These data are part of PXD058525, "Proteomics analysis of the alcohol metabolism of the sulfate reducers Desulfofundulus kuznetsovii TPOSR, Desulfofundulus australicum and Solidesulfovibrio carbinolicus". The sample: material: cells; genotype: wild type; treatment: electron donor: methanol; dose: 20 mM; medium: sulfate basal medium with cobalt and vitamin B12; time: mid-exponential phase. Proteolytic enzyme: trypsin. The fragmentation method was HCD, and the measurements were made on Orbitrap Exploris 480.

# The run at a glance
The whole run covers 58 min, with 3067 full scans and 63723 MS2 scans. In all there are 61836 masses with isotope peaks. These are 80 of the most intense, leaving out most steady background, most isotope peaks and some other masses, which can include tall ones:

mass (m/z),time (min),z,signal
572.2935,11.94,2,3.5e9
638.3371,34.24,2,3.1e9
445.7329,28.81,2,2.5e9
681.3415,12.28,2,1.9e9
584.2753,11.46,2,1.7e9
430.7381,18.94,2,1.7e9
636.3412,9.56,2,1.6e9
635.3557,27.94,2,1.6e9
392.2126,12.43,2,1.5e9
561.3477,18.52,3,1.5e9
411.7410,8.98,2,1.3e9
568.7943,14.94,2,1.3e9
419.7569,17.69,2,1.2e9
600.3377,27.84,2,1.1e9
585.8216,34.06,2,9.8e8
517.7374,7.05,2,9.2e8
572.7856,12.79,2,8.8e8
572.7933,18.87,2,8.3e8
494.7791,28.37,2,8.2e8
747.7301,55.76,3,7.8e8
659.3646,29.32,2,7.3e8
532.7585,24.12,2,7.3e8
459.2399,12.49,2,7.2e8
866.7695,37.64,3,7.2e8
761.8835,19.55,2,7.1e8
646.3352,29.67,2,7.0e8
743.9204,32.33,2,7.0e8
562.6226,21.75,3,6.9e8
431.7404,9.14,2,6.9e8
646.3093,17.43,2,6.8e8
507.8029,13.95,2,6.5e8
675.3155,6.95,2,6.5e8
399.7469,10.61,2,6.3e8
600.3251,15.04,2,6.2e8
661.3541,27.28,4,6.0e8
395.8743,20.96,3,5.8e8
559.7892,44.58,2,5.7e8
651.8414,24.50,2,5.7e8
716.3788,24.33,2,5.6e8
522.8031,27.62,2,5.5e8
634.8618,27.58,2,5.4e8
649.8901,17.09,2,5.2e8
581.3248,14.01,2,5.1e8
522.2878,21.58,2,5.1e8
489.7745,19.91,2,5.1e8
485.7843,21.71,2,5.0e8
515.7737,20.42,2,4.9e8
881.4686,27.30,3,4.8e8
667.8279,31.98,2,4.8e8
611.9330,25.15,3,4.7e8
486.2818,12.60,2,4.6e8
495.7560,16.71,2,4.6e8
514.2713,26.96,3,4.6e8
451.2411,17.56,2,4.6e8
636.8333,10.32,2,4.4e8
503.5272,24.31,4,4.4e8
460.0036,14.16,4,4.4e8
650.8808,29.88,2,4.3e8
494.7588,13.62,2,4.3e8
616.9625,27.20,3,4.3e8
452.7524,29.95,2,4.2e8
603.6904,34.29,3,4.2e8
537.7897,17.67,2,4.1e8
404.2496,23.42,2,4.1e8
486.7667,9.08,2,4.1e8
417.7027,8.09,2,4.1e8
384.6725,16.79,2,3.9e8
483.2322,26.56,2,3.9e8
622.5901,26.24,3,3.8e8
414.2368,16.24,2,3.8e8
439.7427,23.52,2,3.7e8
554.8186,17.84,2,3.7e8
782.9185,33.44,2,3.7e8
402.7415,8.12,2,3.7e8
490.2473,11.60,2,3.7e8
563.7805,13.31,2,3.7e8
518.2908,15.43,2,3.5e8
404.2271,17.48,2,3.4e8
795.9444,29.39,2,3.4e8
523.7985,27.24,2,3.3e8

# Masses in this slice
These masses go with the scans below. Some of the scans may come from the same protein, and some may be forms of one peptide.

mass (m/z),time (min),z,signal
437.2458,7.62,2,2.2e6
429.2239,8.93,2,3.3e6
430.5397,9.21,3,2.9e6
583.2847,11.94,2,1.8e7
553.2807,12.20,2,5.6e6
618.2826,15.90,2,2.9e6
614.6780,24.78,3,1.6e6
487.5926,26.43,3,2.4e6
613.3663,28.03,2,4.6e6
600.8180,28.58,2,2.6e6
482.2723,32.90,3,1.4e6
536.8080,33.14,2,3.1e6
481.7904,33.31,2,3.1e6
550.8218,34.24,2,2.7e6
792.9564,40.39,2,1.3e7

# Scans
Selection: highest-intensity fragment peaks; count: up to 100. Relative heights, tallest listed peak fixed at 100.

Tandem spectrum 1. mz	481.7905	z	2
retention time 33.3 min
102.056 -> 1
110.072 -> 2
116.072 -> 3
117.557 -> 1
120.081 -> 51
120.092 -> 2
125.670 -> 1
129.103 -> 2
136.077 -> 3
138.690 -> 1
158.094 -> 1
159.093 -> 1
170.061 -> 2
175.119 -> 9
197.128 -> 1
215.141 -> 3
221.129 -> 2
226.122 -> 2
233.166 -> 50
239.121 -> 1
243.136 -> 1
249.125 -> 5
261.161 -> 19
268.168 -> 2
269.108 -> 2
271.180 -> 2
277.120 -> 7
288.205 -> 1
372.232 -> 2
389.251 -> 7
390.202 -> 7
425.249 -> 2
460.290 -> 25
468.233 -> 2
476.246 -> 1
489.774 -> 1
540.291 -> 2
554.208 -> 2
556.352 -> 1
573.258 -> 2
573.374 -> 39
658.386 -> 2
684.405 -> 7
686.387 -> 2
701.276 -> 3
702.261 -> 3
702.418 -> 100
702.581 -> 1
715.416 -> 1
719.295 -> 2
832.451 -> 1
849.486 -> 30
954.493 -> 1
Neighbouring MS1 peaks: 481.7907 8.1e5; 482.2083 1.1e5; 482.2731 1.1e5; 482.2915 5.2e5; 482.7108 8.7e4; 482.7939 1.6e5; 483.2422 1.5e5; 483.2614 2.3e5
Sequence: LFELATLR
Estimated confidence: 0.99
Not ruled out: -
Protein: DNA repair protein RecN (C3Y92_00310, A0A4P6HG89, Solidesulfovibrio carbinolicus)
Matched peaks: 702.418 y_6; 120.081 Imm-F; 233.166 a_2; 573.374 y_5; 849.486 y_7; 460.290 y_4; 261.161 b_2; 175.119 y_1; 277.120 internal-FE; 684.405 y_6-18; 389.251 y_3; 390.202 b_3; 249.125 internal-FE-28; 215.141 internal-TL; 271.180 y_2-17; 425.249 y_7^2+; 288.205 y_2; 197.128 internal-TL-18; 102.056 Imm-E; 243.136 internal-EL; 556.352 y_5-17; 158.094 y_1-17

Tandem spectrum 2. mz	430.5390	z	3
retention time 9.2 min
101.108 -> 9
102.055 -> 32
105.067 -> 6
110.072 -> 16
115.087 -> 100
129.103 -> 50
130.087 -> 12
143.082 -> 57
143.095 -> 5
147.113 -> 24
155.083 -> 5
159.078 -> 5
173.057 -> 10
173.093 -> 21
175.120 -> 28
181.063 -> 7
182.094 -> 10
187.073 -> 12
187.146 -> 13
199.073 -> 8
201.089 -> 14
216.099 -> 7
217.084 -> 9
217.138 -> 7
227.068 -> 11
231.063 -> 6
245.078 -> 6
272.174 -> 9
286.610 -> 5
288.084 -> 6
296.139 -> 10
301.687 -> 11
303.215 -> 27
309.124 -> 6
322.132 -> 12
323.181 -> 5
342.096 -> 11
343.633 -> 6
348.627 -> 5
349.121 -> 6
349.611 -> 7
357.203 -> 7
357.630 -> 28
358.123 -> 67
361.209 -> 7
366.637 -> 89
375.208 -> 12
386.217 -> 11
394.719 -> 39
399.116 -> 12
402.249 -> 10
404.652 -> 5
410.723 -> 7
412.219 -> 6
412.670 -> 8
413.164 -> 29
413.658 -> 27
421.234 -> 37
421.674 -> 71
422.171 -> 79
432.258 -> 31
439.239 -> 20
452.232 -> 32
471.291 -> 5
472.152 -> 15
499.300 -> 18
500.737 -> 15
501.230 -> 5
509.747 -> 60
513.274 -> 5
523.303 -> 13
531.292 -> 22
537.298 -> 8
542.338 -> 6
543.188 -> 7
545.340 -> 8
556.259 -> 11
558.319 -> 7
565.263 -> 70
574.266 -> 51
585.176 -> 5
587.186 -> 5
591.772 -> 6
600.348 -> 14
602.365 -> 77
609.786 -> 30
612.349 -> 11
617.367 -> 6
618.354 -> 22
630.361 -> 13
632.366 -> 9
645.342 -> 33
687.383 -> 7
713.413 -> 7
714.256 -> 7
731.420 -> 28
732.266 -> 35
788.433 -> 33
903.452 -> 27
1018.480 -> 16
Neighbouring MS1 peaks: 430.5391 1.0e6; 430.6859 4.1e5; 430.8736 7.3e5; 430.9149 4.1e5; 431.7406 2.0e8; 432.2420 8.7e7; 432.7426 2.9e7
Sequence: AAEDDGEGIEKR
Estimated confidence: 0.99
Not ruled out: -
Protein: DNA repair protein RecN (C3Y92_00310, A0A4P6HG89, Solidesulfovibrio carbinolicus)
Matched peaks: 115.087 a_2; 602.365 y_5; 565.263 y_10-18^2+; 509.747 y_9^2+; 143.082 b_2; 574.266 y_10^2+; 394.719 y_7^2+; 788.433 y_7; 452.232 y_8^2+; 102.055 Imm-E; 432.258 y_3; 609.786 y_11^2+; 175.120 y_1; 303.215 y_2; 903.452 y_8; 1018.480 y_9; 500.737 y_9-18^2+; 301.687 y_5^2+; 101.108 Imm-K; 545.340 y_4; 357.203 y_6-18^2+; 288.084 internal-DDG; 501.230 y_9-17^2+

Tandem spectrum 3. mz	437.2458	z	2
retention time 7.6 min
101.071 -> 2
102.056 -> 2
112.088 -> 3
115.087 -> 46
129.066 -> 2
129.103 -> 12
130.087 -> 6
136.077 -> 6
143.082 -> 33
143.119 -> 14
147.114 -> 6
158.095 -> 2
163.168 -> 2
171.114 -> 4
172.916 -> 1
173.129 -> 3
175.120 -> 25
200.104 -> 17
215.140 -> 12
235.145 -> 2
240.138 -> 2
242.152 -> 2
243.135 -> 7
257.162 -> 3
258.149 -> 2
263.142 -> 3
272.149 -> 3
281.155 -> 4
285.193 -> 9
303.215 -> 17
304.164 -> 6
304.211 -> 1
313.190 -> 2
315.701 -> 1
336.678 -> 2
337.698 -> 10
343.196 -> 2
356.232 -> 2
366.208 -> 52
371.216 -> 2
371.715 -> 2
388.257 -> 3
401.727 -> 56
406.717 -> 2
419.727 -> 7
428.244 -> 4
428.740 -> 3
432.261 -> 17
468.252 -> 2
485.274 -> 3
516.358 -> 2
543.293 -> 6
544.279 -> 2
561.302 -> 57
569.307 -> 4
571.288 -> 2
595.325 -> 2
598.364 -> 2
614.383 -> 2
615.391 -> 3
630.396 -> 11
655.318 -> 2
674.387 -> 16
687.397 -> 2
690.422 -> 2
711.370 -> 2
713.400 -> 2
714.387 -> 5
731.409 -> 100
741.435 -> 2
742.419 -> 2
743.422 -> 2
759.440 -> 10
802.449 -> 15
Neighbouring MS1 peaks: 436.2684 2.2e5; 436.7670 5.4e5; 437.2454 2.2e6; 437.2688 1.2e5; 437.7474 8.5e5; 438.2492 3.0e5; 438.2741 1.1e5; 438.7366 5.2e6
Sequence: AAGLEEKR
Estimated confidence: 0.99
Not ruled out: -
Protein: DNA repair protein RecN (C3Y92_00310, A0A4P6HG89, Solidesulfovibrio carbinolicus)
Matched peaks: 731.409 y_6; 561.302 y_4; 401.727 y_7^2+; 366.208 y_6^2+; 115.087 a_2; 143.082 b_2; 175.120 y_1; 200.104 b_3; 303.215 y_2; 432.261 y_3; 674.387 y_5; 802.449 y_7; 143.119 internal-GL-28; 215.140 internal-LE-28; 337.698 y_5^2+; 285.193 a_4; 243.135 internal-LE; 543.293 y_4-18; 714.387 y_6-17; 428.244 parent-18^2+; 171.114 internal-GL; 281.155 y_4^2+; 272.149 y_4-18^2+; 112.088 Imm-R-17; 258.149 internal-EK; 102.056 Imm-E; 240.138 internal-EK-18; 713.400 y_6-18; 544.279 y_4-17; 242.152 internal-AGL; 313.190 b_4; 158.095 y_1-17; 129.066 internal-AG; 101.071 internal-AG-28

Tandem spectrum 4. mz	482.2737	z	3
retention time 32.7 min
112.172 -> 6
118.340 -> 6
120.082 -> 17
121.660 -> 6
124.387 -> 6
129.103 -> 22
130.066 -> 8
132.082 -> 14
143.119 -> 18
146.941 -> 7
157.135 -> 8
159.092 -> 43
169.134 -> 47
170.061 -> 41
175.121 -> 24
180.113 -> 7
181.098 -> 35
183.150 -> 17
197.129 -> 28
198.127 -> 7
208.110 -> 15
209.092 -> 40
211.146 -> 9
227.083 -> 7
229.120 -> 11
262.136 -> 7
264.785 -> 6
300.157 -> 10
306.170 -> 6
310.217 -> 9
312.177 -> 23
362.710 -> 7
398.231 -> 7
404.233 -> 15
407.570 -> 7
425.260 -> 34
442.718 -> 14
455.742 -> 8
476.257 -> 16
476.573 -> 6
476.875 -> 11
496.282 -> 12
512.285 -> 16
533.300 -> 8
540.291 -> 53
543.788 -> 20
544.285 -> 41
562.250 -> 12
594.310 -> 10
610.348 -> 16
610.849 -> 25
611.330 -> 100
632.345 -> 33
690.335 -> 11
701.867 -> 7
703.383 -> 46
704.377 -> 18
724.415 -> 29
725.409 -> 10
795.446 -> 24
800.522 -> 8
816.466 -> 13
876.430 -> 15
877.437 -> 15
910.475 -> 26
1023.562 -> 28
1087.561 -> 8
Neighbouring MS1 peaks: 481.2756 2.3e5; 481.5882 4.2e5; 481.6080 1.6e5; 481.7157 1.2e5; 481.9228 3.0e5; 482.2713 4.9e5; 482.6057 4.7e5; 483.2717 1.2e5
Sequence: QPPVLDALADLHR
Estimated confidence: 0.99
Not ruled out: -
Protein: DNA repair protein RecN (C3Y92_00310, A0A4P6HG89, Solidesulfovibrio carbinolicus)
Matched peaks: 611.330 y_5; 540.291 y_4; 169.134 internal-PV-28; 703.383 b_7-18; 209.092 b_2-17; 425.260 y_3; 632.345 b_6-18; 724.415 y_6; 197.129 internal-PV; 1023.562 y_9; 910.475 y_8; 795.446 y_7; 175.121 y_1; 312.177 y_2; 512.285 y_9^2+; 610.348 y_11^2+; 476.257 parent-18^3+; 404.233 b_4-18; 208.110 b_2-18; 816.466 b_8-18; 496.282 internal-PVLDA; 229.120 internal-LD; 300.157 internal-LDA; 594.310 y_5-17; 455.742 y_8^2+; 262.136 y_4-17^2+; 198.127 a_2; 362.710 y_6^2+; 398.231 y_7^2+; 306.170 y_5^2+

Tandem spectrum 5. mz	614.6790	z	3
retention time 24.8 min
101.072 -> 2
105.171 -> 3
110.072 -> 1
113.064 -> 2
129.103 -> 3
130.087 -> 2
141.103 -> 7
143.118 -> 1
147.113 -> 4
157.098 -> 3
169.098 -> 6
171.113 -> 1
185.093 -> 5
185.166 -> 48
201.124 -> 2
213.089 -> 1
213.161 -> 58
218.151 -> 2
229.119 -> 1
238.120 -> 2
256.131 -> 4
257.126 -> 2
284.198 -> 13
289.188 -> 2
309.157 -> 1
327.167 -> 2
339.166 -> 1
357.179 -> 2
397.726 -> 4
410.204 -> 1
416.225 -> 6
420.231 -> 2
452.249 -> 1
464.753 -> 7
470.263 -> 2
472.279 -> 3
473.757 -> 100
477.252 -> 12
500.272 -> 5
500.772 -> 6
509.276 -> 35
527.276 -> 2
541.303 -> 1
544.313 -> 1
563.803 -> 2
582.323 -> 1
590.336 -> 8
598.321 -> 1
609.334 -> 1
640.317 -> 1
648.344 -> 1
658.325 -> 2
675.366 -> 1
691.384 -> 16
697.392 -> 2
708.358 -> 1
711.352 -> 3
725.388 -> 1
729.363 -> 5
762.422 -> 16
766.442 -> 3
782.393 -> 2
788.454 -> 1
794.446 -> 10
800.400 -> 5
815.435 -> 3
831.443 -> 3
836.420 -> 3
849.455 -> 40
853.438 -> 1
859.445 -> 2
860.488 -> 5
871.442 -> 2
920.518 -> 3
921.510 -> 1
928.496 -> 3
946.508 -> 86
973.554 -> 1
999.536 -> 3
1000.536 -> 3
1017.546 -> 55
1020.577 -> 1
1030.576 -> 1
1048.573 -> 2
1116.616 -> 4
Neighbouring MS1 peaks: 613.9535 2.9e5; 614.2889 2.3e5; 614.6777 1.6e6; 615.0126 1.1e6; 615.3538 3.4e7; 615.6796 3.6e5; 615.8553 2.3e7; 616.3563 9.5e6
Sequence: VLWRPNPGQPPQPLDK
Estimated confidence: 0.90
Not ruled out: -
Protein: DNA repair protein RecN (C3Y92_00310, A0A4P6HG89, Solidesulfovibrio carbinolicus)
Matched peaks: 213.161 b_2; 185.166 a_2; 794.446 y_7; 397.726 y_7^2+; 147.113 y_1; 472.279 y_4; 766.442 b_6; 129.103 y_1-18; 815.435 y_14^2+; 920.518 b_8; 1048.573 b_9; 697.392 y_6; 101.072 Imm-Q; 130.087 y_1-17; 452.249 b_8-17^2+; 309.157 internal-PNP; 725.388 b_13-18^2+; 1020.577 a_9; 921.510 parent^2+; 582.323 y_5-18
Likely co-fragmented peptide: LVAPSATLGMAAK, charge 2, m/z 615.35; its peaks: 218.151 y_2; 284.198 b_3; 289.188 y_3; 420.231 y_4; 477.252 y_5; 590.336 y_6; 691.384 y_7; 762.422 y_8; 849.455 y_9; 946.508 y_10; 1017.546 y_11; 1116.616 y_12

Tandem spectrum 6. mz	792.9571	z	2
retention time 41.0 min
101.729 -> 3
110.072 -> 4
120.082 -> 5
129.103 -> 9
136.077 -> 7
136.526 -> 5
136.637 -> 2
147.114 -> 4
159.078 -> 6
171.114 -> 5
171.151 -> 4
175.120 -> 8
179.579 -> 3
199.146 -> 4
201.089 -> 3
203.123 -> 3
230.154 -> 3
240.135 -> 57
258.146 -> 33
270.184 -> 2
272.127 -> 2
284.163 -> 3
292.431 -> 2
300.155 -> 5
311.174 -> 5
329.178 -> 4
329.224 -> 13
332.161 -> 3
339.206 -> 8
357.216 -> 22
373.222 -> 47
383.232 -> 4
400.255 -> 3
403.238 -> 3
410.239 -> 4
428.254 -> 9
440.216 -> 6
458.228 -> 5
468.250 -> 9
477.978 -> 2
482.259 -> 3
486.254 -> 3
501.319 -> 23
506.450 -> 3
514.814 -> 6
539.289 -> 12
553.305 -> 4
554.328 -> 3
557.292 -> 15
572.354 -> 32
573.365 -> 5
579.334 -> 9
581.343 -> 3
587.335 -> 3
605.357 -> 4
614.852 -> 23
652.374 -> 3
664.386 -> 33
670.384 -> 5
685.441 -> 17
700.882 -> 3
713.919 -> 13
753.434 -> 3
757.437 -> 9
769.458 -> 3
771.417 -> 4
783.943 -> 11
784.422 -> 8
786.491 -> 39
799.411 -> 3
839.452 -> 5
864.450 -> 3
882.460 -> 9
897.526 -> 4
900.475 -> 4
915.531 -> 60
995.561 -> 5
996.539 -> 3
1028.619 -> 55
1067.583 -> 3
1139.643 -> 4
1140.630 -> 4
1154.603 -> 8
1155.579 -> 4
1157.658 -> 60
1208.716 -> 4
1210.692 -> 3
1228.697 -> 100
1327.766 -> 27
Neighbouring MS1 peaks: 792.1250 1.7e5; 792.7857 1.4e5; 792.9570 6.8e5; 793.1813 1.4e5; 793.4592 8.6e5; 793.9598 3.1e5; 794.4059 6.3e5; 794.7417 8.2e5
Sequence: RSLAEIVDLGRDIK
Estimated confidence: 0.25
Not ruled out: -
Protein: DNA repair protein RecN (C3Y92_00310, A0A4P6HG89, Solidesulfovibrio carbinolicus), if the peptide is right
Matched peaks: 1228.697 y_11; 1157.658 y_10; 915.531 y_8; 1028.619 y_9; 614.852 y_11^2+; 357.216 y_3-18; 329.224 a_3; 539.289 b_5-18; 783.943 parent-18^2+; 579.334 y_10^2+; 129.103 y_1-18; 514.814 y_9^2+; 670.384 b_6; 171.114 internal-LG; 1139.643 y_10-18; 1140.630 y_10-17; 897.526 y_8-18; 147.114 y_1; 652.374 b_6-18; 1210.692 b_11; 201.089 internal-AE; 769.458 b_7

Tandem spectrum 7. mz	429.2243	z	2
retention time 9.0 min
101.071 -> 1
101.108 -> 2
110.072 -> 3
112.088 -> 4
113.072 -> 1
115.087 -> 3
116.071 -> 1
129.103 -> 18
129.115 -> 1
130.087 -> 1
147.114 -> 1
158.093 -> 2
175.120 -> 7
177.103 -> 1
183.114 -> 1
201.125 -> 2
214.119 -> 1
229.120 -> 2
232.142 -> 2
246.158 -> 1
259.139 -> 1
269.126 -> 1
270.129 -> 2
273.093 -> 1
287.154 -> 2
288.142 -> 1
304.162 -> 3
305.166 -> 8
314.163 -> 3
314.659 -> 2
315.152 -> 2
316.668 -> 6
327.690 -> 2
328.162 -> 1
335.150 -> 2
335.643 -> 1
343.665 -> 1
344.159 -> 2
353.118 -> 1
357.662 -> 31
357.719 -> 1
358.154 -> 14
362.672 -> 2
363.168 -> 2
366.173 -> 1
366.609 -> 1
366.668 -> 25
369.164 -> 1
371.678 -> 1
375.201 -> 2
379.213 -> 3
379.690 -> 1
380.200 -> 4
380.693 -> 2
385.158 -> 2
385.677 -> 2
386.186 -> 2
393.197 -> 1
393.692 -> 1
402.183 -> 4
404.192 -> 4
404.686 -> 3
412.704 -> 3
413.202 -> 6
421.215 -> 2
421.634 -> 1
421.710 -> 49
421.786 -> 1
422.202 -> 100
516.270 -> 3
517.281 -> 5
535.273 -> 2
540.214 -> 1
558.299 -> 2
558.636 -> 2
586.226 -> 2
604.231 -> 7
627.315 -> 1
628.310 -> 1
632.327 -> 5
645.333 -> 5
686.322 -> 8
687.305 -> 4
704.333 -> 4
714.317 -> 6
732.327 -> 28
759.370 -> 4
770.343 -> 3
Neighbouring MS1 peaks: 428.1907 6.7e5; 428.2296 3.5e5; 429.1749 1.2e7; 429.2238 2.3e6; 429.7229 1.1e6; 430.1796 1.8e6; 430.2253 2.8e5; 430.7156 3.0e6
Sequence: VNQHFGR
Estimated confidence: 0.90
Not ruled out: -
Protein: Predicted Fe-Mo cluster-binding protein, NifX family (SAMN02745218_01862, A0A1M5ADD3, Desulfofundulus australicus)
Matched peaks: 175.120 y_1; 112.088 Imm-R-17; 379.213 y_3; 110.072 Imm-H; 516.270 y_4; 158.093 y_1-17; 232.142 y_2; 101.071 Imm-Q; 214.119 b_2; 129.115 Imm-R; 379.690 y_6^2+

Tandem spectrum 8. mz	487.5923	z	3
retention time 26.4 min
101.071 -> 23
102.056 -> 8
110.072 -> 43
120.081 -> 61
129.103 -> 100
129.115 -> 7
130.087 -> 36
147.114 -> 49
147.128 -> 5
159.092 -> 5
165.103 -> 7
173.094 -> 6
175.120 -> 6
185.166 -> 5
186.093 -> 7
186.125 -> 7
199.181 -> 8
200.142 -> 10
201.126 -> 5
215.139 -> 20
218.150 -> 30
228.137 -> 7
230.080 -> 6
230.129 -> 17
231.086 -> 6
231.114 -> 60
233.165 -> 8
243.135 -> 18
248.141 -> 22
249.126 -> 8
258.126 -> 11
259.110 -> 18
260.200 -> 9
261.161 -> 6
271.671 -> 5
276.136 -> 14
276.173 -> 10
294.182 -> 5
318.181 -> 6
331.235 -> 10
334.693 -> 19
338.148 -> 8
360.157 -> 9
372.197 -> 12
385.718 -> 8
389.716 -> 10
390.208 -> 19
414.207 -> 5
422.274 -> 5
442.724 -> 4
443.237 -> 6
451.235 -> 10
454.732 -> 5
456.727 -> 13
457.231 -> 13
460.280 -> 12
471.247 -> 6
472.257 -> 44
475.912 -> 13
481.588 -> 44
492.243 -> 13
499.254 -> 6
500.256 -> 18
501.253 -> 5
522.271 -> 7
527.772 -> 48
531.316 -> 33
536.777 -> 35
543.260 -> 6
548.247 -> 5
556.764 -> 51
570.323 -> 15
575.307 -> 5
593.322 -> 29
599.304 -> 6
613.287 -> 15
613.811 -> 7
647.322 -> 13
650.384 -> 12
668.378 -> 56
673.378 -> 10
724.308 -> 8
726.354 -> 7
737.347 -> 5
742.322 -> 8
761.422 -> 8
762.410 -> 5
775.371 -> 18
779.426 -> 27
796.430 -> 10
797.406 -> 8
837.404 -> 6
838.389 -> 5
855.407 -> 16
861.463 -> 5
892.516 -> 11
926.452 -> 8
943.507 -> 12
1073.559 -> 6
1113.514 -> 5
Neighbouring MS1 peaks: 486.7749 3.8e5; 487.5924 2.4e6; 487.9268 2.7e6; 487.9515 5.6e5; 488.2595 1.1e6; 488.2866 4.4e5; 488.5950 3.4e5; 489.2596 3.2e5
Sequence: QFLEFQHAEIAK
Estimated confidence: 0.99
Not ruled out: -
Protein: DNA repair protein RecN (C3Y92_00310, A0A4P6HG89, Solidesulfovibrio carbinolicus)
Matched peaks: 129.103 y_1-18; 120.081 Imm-F; 668.378 y_6; 556.764 b_9-18^2+; 147.114 y_1; 527.772 y_9-18^2+; 481.588 parent-18^3+; 472.257 y_8^2+; 110.072 Imm-H; 130.087 y_1-17; 536.777 y_9^2+; 531.316 y_5; 218.150 y_2; 593.322 y_10^2+; 101.071 a_1; 248.141 a_2; 215.139 internal-LE-28; 390.208 y_7-17^2+; 334.693 y_6^2+; 259.110 b_2-17; 500.256 b_4-18; 243.135 internal-LE; 276.136 b_2; 457.231 b_7-18^2+ 13C; 456.727 b_7-18^2+; 492.243 b_8-18^2+; 647.322 b_5-18; 943.507 y_8; 372.197 b_3-17; 460.280 y_4; 258.126 b_2-18; 389.716 y_7-18^2+; 200.142 y_2-18; 796.430 y_7; 451.235 internal-HAEI; 331.235 y_3; 102.056 Imm-E; 338.148 internal-HAE; 233.165 internal-FL-28; 261.161 internal-FL; 1113.514 b_9-17; 201.126 y_2-17; 501.253 b_8^2+

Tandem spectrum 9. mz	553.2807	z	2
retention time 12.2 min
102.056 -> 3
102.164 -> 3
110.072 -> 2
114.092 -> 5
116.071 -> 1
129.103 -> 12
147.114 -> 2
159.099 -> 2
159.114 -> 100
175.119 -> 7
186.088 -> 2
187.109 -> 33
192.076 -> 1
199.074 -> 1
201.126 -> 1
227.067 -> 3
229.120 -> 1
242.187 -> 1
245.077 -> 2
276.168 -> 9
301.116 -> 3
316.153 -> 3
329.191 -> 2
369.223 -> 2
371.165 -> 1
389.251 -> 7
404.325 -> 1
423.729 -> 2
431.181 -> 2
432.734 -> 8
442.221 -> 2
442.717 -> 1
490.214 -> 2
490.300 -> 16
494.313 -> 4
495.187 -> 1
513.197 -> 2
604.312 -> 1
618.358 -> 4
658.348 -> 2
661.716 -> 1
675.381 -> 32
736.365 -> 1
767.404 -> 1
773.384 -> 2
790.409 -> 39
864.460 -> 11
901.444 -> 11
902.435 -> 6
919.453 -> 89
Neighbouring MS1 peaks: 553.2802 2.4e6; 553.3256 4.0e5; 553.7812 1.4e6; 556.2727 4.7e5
Sequence: SVEDGQTITR
Estimated confidence: 0.99
Not ruled out: -
Protein: DNA repair protein RecN (C3Y92_00310, A0A4P6HG89, Solidesulfovibrio carbinolicus)
Matched peaks: 159.114 a_2; 919.453 y_8; 790.409 y_7; 187.109 b_2; 675.381 y_6; 490.300 y_4; 901.444 y_8-18; 276.168 y_2; 175.119 y_1; 389.251 y_3; 902.435 y_8-17; 618.358 y_5; 102.056 Imm-E; 227.067 internal-ED-18; 316.153 b_3; 301.116 internal-DGQ; 773.384 y_7-17; 658.348 y_6-17; 431.181 b_4; 186.088 internal-GQ; 245.077 internal-ED; 329.191 y_6-18^2+; 201.126 internal-VE-28; 229.120 internal-VE

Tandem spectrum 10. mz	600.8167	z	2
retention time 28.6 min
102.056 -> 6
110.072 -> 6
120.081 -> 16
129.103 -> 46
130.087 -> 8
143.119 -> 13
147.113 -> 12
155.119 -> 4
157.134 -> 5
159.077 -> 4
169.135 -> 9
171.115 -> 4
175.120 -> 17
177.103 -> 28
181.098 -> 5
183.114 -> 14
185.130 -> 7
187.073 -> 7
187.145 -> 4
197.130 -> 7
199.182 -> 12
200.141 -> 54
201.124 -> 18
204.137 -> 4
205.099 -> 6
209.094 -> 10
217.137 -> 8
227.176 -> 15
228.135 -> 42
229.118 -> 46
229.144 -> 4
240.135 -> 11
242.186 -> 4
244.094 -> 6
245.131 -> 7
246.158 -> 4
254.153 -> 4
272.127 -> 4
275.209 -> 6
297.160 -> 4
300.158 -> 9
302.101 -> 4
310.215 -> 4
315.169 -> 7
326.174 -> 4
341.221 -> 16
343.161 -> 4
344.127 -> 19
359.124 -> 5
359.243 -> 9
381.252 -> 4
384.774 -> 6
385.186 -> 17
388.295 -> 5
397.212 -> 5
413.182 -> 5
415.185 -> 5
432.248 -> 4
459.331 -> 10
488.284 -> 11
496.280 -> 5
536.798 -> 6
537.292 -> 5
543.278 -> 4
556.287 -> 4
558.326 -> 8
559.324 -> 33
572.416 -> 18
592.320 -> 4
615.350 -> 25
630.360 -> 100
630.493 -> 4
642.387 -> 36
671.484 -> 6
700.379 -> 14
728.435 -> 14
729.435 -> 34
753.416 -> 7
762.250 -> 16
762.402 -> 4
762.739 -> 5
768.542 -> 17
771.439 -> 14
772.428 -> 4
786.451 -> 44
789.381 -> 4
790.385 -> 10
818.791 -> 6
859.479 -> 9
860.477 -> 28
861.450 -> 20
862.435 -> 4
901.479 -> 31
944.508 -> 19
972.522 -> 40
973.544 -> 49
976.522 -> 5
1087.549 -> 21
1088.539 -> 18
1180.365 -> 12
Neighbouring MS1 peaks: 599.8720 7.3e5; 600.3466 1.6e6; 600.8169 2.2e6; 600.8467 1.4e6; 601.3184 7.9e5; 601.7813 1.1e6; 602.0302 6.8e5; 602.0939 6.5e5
Sequence: LDADGVAAELAR
Estimated confidence: 0.99
Not ruled out: -
Protein: DNA repair protein RecN (C3Y92_00310, A0A4P6HG89, Solidesulfovibrio carbinolicus)
Matched peaks: 630.360 y_6; 229.118 b_2; 786.451 y_8; 228.135 internal-GVA; 972.522 y_10; 729.435 y_7; 559.324 y_5; 901.479 y_9; 1087.549 y_11; 201.124 a_2; 175.120 y_1; 488.284 y_4; 300.158 b_3; 359.243 y_3; 102.056 Imm-E; 244.094 internal-ADG; 359.124 internal-DADG; 415.185 b_4; 246.158 y_2; 302.101 internal-DAD; 343.161 internal-ADGV; 272.127 internal-DGV

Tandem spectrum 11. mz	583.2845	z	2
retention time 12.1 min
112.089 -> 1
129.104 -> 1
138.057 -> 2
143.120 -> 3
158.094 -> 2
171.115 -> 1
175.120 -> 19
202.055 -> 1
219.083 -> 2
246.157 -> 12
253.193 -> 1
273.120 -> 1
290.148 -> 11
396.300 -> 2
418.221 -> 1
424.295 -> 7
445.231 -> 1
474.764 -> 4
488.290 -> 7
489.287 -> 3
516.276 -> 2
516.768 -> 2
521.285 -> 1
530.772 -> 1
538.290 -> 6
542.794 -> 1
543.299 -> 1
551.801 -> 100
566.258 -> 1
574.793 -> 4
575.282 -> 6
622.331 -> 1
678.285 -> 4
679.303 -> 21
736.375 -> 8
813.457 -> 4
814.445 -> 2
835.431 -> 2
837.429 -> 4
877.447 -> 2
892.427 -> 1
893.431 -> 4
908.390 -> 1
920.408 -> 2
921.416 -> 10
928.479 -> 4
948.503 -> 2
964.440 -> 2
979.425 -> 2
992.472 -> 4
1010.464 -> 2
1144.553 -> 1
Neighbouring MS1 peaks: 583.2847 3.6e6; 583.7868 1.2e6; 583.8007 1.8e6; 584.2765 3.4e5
Sequence: QGSQGGYELAR
Estimated confidence: 0.90
Not ruled out: -
Protein: Rrf2 family transcriptional regulator (C3Y92_12985, A0A4P6HPR5, Solidesulfovibrio carbinolicus)
Matched peaks: 175.120 y_1; 246.157 y_2; 488.290 y_4; 678.285 b_7; 920.408 b_9; 158.094 a_2; 112.089 Imm-R-17; 273.120 b_3
Likely co-fragmented peptide: ESNTGGTFAQR, charge 2, m/z 584.27; its peaks: 521.285 y_4; 622.331 y_5; 736.375 y_7; 837.429 y_8

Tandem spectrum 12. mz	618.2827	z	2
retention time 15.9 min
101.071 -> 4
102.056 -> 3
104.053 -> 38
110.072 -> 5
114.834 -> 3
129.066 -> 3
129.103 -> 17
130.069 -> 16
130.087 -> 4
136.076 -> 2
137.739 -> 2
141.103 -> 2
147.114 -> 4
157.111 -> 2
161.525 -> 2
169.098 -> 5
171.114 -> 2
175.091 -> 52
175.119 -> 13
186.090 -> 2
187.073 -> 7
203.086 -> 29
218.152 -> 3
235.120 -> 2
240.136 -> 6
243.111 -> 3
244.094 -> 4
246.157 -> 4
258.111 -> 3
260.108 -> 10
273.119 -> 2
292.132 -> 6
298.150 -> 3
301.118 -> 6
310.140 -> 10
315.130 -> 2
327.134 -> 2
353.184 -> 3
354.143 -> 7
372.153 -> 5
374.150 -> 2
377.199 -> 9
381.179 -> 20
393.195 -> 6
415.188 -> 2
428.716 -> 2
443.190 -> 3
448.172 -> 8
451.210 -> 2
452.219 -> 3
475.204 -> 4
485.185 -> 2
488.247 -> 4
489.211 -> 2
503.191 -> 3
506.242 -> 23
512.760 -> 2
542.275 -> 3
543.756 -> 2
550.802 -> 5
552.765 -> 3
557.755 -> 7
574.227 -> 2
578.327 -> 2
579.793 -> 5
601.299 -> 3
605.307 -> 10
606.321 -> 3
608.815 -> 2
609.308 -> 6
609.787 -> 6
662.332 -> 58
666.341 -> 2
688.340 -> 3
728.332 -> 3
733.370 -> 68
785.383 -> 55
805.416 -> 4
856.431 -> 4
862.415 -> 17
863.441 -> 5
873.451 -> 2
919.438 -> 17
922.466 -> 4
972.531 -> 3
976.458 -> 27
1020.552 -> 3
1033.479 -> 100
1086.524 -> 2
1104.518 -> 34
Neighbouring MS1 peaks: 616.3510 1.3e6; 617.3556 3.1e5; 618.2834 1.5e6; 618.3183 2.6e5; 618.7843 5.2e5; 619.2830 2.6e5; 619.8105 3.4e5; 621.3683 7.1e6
Sequence: MAGGGEAGVEMAR
Estimated confidence: 0.99
Not ruled out: -
Protein: DNA repair protein RecN (C3Y92_00310, A0A4P6HG89, Solidesulfovibrio carbinolicus)
Matched peaks: 1033.479 y_11; 733.370 y_7; 662.332 y_6; 175.091 a_2; 104.053 Imm-M; 1104.518 y_12; 203.086 b_2; 976.458 y_10; 506.242 y_4; 919.438 y_9; 862.415 y_8; 175.119 y_1; 605.307 y_5; 260.108 b_3; 377.199 y_3; 187.073 internal-GE; 301.118 internal-GGGE; 246.157 y_2; 244.094 internal-GGE; 101.071 internal-AG-28; 475.204 a_6; 102.056 Imm-E; 243.111 internal-AGGG; 258.111 internal-GEA; 129.066 internal-AG; 503.191 b_6; 552.765 y_12^2+; 315.130 internal-GGEA; 374.150 b_5; 543.756 y_12-18^2+; 157.111 y_1-18; 485.185 b_6-18; 574.227 b_7; 489.211 y_4-17; 186.090 internal-AGG

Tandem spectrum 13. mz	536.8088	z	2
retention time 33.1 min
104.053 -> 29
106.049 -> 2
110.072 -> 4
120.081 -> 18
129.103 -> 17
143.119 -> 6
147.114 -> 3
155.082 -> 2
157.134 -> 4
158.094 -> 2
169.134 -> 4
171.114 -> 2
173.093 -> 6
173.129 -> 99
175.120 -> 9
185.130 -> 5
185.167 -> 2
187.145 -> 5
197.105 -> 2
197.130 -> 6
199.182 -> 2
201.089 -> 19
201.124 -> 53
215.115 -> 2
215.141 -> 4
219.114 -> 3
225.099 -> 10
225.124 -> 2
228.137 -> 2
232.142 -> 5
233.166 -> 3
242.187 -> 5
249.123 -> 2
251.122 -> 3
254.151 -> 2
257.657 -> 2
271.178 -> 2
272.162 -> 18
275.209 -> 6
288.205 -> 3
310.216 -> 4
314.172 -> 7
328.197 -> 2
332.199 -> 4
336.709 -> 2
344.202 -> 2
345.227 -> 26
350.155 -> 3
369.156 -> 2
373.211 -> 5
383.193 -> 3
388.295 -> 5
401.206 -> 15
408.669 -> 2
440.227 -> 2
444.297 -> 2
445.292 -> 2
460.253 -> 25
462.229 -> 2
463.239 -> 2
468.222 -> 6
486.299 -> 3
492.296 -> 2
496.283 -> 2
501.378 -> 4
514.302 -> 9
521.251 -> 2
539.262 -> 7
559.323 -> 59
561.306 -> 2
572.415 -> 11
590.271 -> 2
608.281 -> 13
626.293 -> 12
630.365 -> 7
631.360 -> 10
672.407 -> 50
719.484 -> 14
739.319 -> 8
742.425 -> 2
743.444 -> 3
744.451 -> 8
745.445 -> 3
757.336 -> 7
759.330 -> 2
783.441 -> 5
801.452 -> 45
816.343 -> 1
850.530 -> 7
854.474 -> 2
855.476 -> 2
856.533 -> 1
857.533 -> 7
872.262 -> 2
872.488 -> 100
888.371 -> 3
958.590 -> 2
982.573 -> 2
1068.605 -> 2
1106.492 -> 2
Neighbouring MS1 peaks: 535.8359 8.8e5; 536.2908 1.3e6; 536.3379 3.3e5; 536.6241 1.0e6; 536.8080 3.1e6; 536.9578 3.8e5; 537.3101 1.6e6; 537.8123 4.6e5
Sequence: SLAEIVDLGR
Estimated confidence: 0.99
Not ruled out: -
Protein: DNA repair protein RecN (C3Y92_00310, A0A4P6HG89, Solidesulfovibrio carbinolicus)
Matched peaks: 872.488 y_8; 173.129 a_2; 559.323 y_5; 201.124 b_2; 672.407 y_6; 801.452 y_7; 345.227 y_3; 460.253 y_4; 201.089 internal-AE; 272.162 b_3; 401.206 b_4; 175.120 y_1; 314.172 internal-LAE; 173.093 internal-AE-28; 143.119 internal-LG-28; 185.130 internal-LA; 783.441 y_7-18; 232.142 y_2; 373.211 a_4; 157.134 internal-LA-28; 383.193 b_4-18; 336.709 y_6^2+; 158.094 y_1-17; 496.283 b_5-18; 171.114 internal-LG; 855.476 y_8-18 13C; 854.474 y_8-18; 215.115 y_2-17; 328.197 y_3-17; 254.151 b_3-18

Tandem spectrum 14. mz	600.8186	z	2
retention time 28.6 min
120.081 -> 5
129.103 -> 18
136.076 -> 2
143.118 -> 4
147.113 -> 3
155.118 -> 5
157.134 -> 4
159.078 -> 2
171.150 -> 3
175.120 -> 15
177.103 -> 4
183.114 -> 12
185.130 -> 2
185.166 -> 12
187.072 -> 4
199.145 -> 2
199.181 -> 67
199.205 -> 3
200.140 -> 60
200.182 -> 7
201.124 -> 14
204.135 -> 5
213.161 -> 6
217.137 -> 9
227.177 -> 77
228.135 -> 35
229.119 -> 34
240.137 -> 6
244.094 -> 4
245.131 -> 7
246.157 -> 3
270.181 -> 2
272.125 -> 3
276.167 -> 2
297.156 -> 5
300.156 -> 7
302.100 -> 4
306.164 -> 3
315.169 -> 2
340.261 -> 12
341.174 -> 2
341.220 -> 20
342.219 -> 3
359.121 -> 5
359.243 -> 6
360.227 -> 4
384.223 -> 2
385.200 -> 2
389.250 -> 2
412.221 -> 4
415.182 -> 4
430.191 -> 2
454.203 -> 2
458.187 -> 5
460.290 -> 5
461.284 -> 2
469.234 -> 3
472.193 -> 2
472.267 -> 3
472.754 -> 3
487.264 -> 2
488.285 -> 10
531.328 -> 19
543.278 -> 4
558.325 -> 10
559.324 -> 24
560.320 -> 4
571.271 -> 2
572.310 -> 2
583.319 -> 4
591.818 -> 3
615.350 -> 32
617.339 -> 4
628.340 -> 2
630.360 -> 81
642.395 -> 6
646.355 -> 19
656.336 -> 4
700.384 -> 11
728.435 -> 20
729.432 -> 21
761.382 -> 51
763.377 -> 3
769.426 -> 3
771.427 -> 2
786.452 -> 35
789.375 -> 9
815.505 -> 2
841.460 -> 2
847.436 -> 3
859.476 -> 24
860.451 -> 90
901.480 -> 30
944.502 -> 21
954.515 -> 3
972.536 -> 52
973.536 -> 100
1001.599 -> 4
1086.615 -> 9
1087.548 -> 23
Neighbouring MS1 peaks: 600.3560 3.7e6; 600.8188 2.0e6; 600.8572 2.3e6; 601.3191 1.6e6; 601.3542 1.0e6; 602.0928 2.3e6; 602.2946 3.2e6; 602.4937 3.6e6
Same precursor as scan 10 and at about the same time. The peaks in common include that scan's y_3, y_4, y_5, y_6, y_7, y_8, y_9 and y_11.
Sequence: LDADGVAAELAR
Estimated confidence: 0.99
Not ruled out: -
Protein: DNA repair protein RecN (C3Y92_00310, A0A4P6HG89, Solidesulfovibrio carbinolicus)
Matched peaks: 630.360 y_6; 228.135 internal-GVA; 786.452 y_8; 229.119 b_2; 901.480 y_9; 559.324 y_5; 1087.548 y_11; 729.432 y_7; 175.120 y_1; 201.124 a_2; 488.285 y_4; 300.156 b_3; 359.243 y_3; 359.121 internal-DADG; 543.278 a_6; 415.182 b_4; 302.100 internal-DAD; 244.094 internal-ADG; 342.219 y_3-17; 272.125 internal-DGV; 591.818 parent-18^2+; 769.426 y_8-17; 954.515 y_10-18; 246.157 y_2; 571.271 b_6
Likely co-fragmented peptide: ILIVDDAAITR, charge 2, m/z 600.36; its peaks: 227.177 b_2; 276.167 y_2; 340.261 b_3; 389.250 y_3; 460.290 y_4; 531.328 y_5; 646.355 y_6; 761.382 y_7; 860.451 y_8; 973.536 y_9; 1086.615 y_10

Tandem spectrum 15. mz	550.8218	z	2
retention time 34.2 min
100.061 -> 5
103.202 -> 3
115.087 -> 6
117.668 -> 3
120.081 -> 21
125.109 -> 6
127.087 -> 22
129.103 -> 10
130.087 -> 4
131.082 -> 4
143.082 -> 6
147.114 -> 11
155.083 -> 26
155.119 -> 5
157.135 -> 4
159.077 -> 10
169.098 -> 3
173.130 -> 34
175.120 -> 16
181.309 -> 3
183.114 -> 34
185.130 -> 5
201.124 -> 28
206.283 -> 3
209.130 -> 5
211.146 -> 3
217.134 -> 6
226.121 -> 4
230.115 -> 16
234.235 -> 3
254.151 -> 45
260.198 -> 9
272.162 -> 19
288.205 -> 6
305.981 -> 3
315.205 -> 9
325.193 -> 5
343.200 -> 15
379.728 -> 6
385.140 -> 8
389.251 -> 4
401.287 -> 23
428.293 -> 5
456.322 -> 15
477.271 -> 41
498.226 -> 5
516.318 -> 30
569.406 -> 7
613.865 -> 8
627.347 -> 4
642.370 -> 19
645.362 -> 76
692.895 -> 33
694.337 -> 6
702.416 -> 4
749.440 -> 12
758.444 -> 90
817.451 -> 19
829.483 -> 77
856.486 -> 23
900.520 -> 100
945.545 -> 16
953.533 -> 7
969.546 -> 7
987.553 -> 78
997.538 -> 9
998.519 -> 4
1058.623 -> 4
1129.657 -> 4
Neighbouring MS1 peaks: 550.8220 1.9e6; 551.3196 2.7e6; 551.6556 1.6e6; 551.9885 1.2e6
Sequence: LSAALEDILR
Estimated confidence: 0.99
Not ruled out: -
Protein: DNA repair protein RecN (C3Y92_00310, A0A4P6HG89, Solidesulfovibrio carbinolicus)
Matched peaks: 900.520 y_8; 758.444 y_6; 987.553 y_9; 829.483 y_7; 645.362 y_5; 254.151 b_3-18; 183.114 b_2-18; 173.130 a_2; 516.318 y_4; 201.124 b_2; 401.287 y_3; 272.162 b_3; 175.120 y_1; 230.115 internal-SAA; 343.200 b_4; 159.077 internal-SA; 315.205 a_4; 969.546 y_9-18; 288.205 y_2; 115.087 internal-AA-28; 379.728 y_6^2+; 143.082 internal-AA; 185.130 internal-AL; 325.193 b_4-18; 157.135 internal-AL-28; 131.082 internal-SA-28; 627.347 y_5-18
Likely co-fragmented peptide: GPLTGPAIKDALETLR, charge 3, m/z 551.32; its peaks: 155.083 b_2; 389.251 y_3; 702.416 y_6; 817.451 y_7; 945.545 y_8; 1058.623 y_9; 1129.657 y_10

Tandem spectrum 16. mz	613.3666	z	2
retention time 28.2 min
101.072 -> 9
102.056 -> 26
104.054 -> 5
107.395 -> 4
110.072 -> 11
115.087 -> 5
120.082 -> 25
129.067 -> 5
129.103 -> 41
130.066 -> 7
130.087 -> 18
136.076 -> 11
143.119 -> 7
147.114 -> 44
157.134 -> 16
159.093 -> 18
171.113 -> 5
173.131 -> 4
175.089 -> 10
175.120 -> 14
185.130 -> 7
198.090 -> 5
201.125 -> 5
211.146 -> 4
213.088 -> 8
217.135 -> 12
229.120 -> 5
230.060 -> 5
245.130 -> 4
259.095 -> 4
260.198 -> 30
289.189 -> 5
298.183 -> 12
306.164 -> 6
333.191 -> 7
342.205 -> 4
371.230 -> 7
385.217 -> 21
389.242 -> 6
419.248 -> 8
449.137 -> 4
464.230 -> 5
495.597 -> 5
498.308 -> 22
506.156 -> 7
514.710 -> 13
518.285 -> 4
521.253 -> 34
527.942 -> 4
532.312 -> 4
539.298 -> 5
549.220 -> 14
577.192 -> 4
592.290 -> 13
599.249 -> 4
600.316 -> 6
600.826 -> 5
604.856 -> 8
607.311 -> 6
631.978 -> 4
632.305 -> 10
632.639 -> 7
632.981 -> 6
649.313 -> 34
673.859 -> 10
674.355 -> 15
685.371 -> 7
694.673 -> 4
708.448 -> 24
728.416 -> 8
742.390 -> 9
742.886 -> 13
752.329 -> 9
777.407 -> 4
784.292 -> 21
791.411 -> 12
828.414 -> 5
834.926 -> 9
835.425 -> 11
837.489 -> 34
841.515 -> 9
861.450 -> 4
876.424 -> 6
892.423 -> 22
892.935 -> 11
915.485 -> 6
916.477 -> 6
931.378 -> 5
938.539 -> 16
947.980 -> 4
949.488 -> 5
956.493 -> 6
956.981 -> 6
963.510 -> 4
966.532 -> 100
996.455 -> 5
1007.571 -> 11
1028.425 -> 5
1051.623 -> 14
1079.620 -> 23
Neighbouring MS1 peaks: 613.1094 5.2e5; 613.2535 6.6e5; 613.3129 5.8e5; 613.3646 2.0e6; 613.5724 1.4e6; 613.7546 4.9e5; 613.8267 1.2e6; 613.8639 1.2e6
Sequence: RLDIPLEEIK
Estimated confidence: 0.99
Not ruled out: -
Protein: Molybdopterin synthase sulfur carrier subunit (C3Y92_12145, A0A4P6I282, Solidesulfovibrio carbinolicus)
Matched peaks: 966.532 b_8; 147.114 y_1; 129.103 y_1-18; 837.489 b_7; 260.198 y_2; 102.056 Imm-E; 708.448 b_6; 1079.620 b_9; 498.308 b_4; 385.217 b_3; 130.087 y_1-17; 938.539 y_8-18; 1051.623 y_9-18; 298.183 b_5^2+; 841.515 y_7; 604.856 parent-17^2+; 728.416 y_6; 419.248 b_7^2+; 371.230 y_3-18; 389.242 y_3; 518.285 y_4; 342.205 internal-LDI

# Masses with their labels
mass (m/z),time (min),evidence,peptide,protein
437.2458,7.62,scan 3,AAGLEEKR,DNA repair protein RecN (A0A4P6HG89)
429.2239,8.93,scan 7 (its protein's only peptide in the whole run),VNQHFGR,"Predicted Fe-Mo cluster-binding protein, NifX family (A0A1M5ADD3) (rests on one peptide)"
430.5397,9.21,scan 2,AAEDDGEGIEKR,DNA repair protein RecN (A0A4P6HG89)
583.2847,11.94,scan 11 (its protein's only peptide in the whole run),QGSQGGYELAR,Rrf2 family transcriptional regulator (A0A4P6HPR5) (rests on one peptide)
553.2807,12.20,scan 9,SVEDGQTITR,DNA repair protein RecN (A0A4P6HG89)
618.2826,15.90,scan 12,MAGGGEAGVEMAR,DNA repair protein RecN (A0A4P6HG89)
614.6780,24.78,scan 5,VLWRPNPGQPPQPLDK,DNA repair protein RecN (A0A4P6HG89)
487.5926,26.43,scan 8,QFLEFQHAEIAK,DNA repair protein RecN (A0A4P6HG89)
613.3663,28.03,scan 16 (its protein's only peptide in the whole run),RLDIPLEEIK,Molybdopterin synthase sulfur carrier subunit (A0A4P6I282) (rests on one peptide)
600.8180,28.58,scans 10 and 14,LDADGVAAELAR,DNA repair protein RecN (A0A4P6HG89)
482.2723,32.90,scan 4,QPPVLDALADLHR,DNA repair protein RecN (A0A4P6HG89)
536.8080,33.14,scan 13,SLAEIVDLGR,DNA repair protein RecN (A0A4P6HG89)
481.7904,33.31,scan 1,LFELATLR,DNA repair protein RecN (A0A4P6HG89)
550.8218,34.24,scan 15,LSAALEDILR,DNA repair protein RecN (A0A4P6HG89)
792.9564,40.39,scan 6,RSLAEIVDLGRDIK (only a guess),"DNA repair protein RecN (A0A4P6HG89), if the peptide is right"

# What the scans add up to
- Scans 1, 2, 3, 4, 5, 8, 9, 10, 12, 13, 14 and 15: 11 peptides of DNA repair protein RecN (C3Y92_00310, A0A4P6HG89, Solidesulfovibrio carbinolicus). These scans cover residues 165-184, 222-234, 274-293, 299-308, 356-365, 402-417, 495-504 and 508-532 of its 542 residues. Scan 6 may belong here too.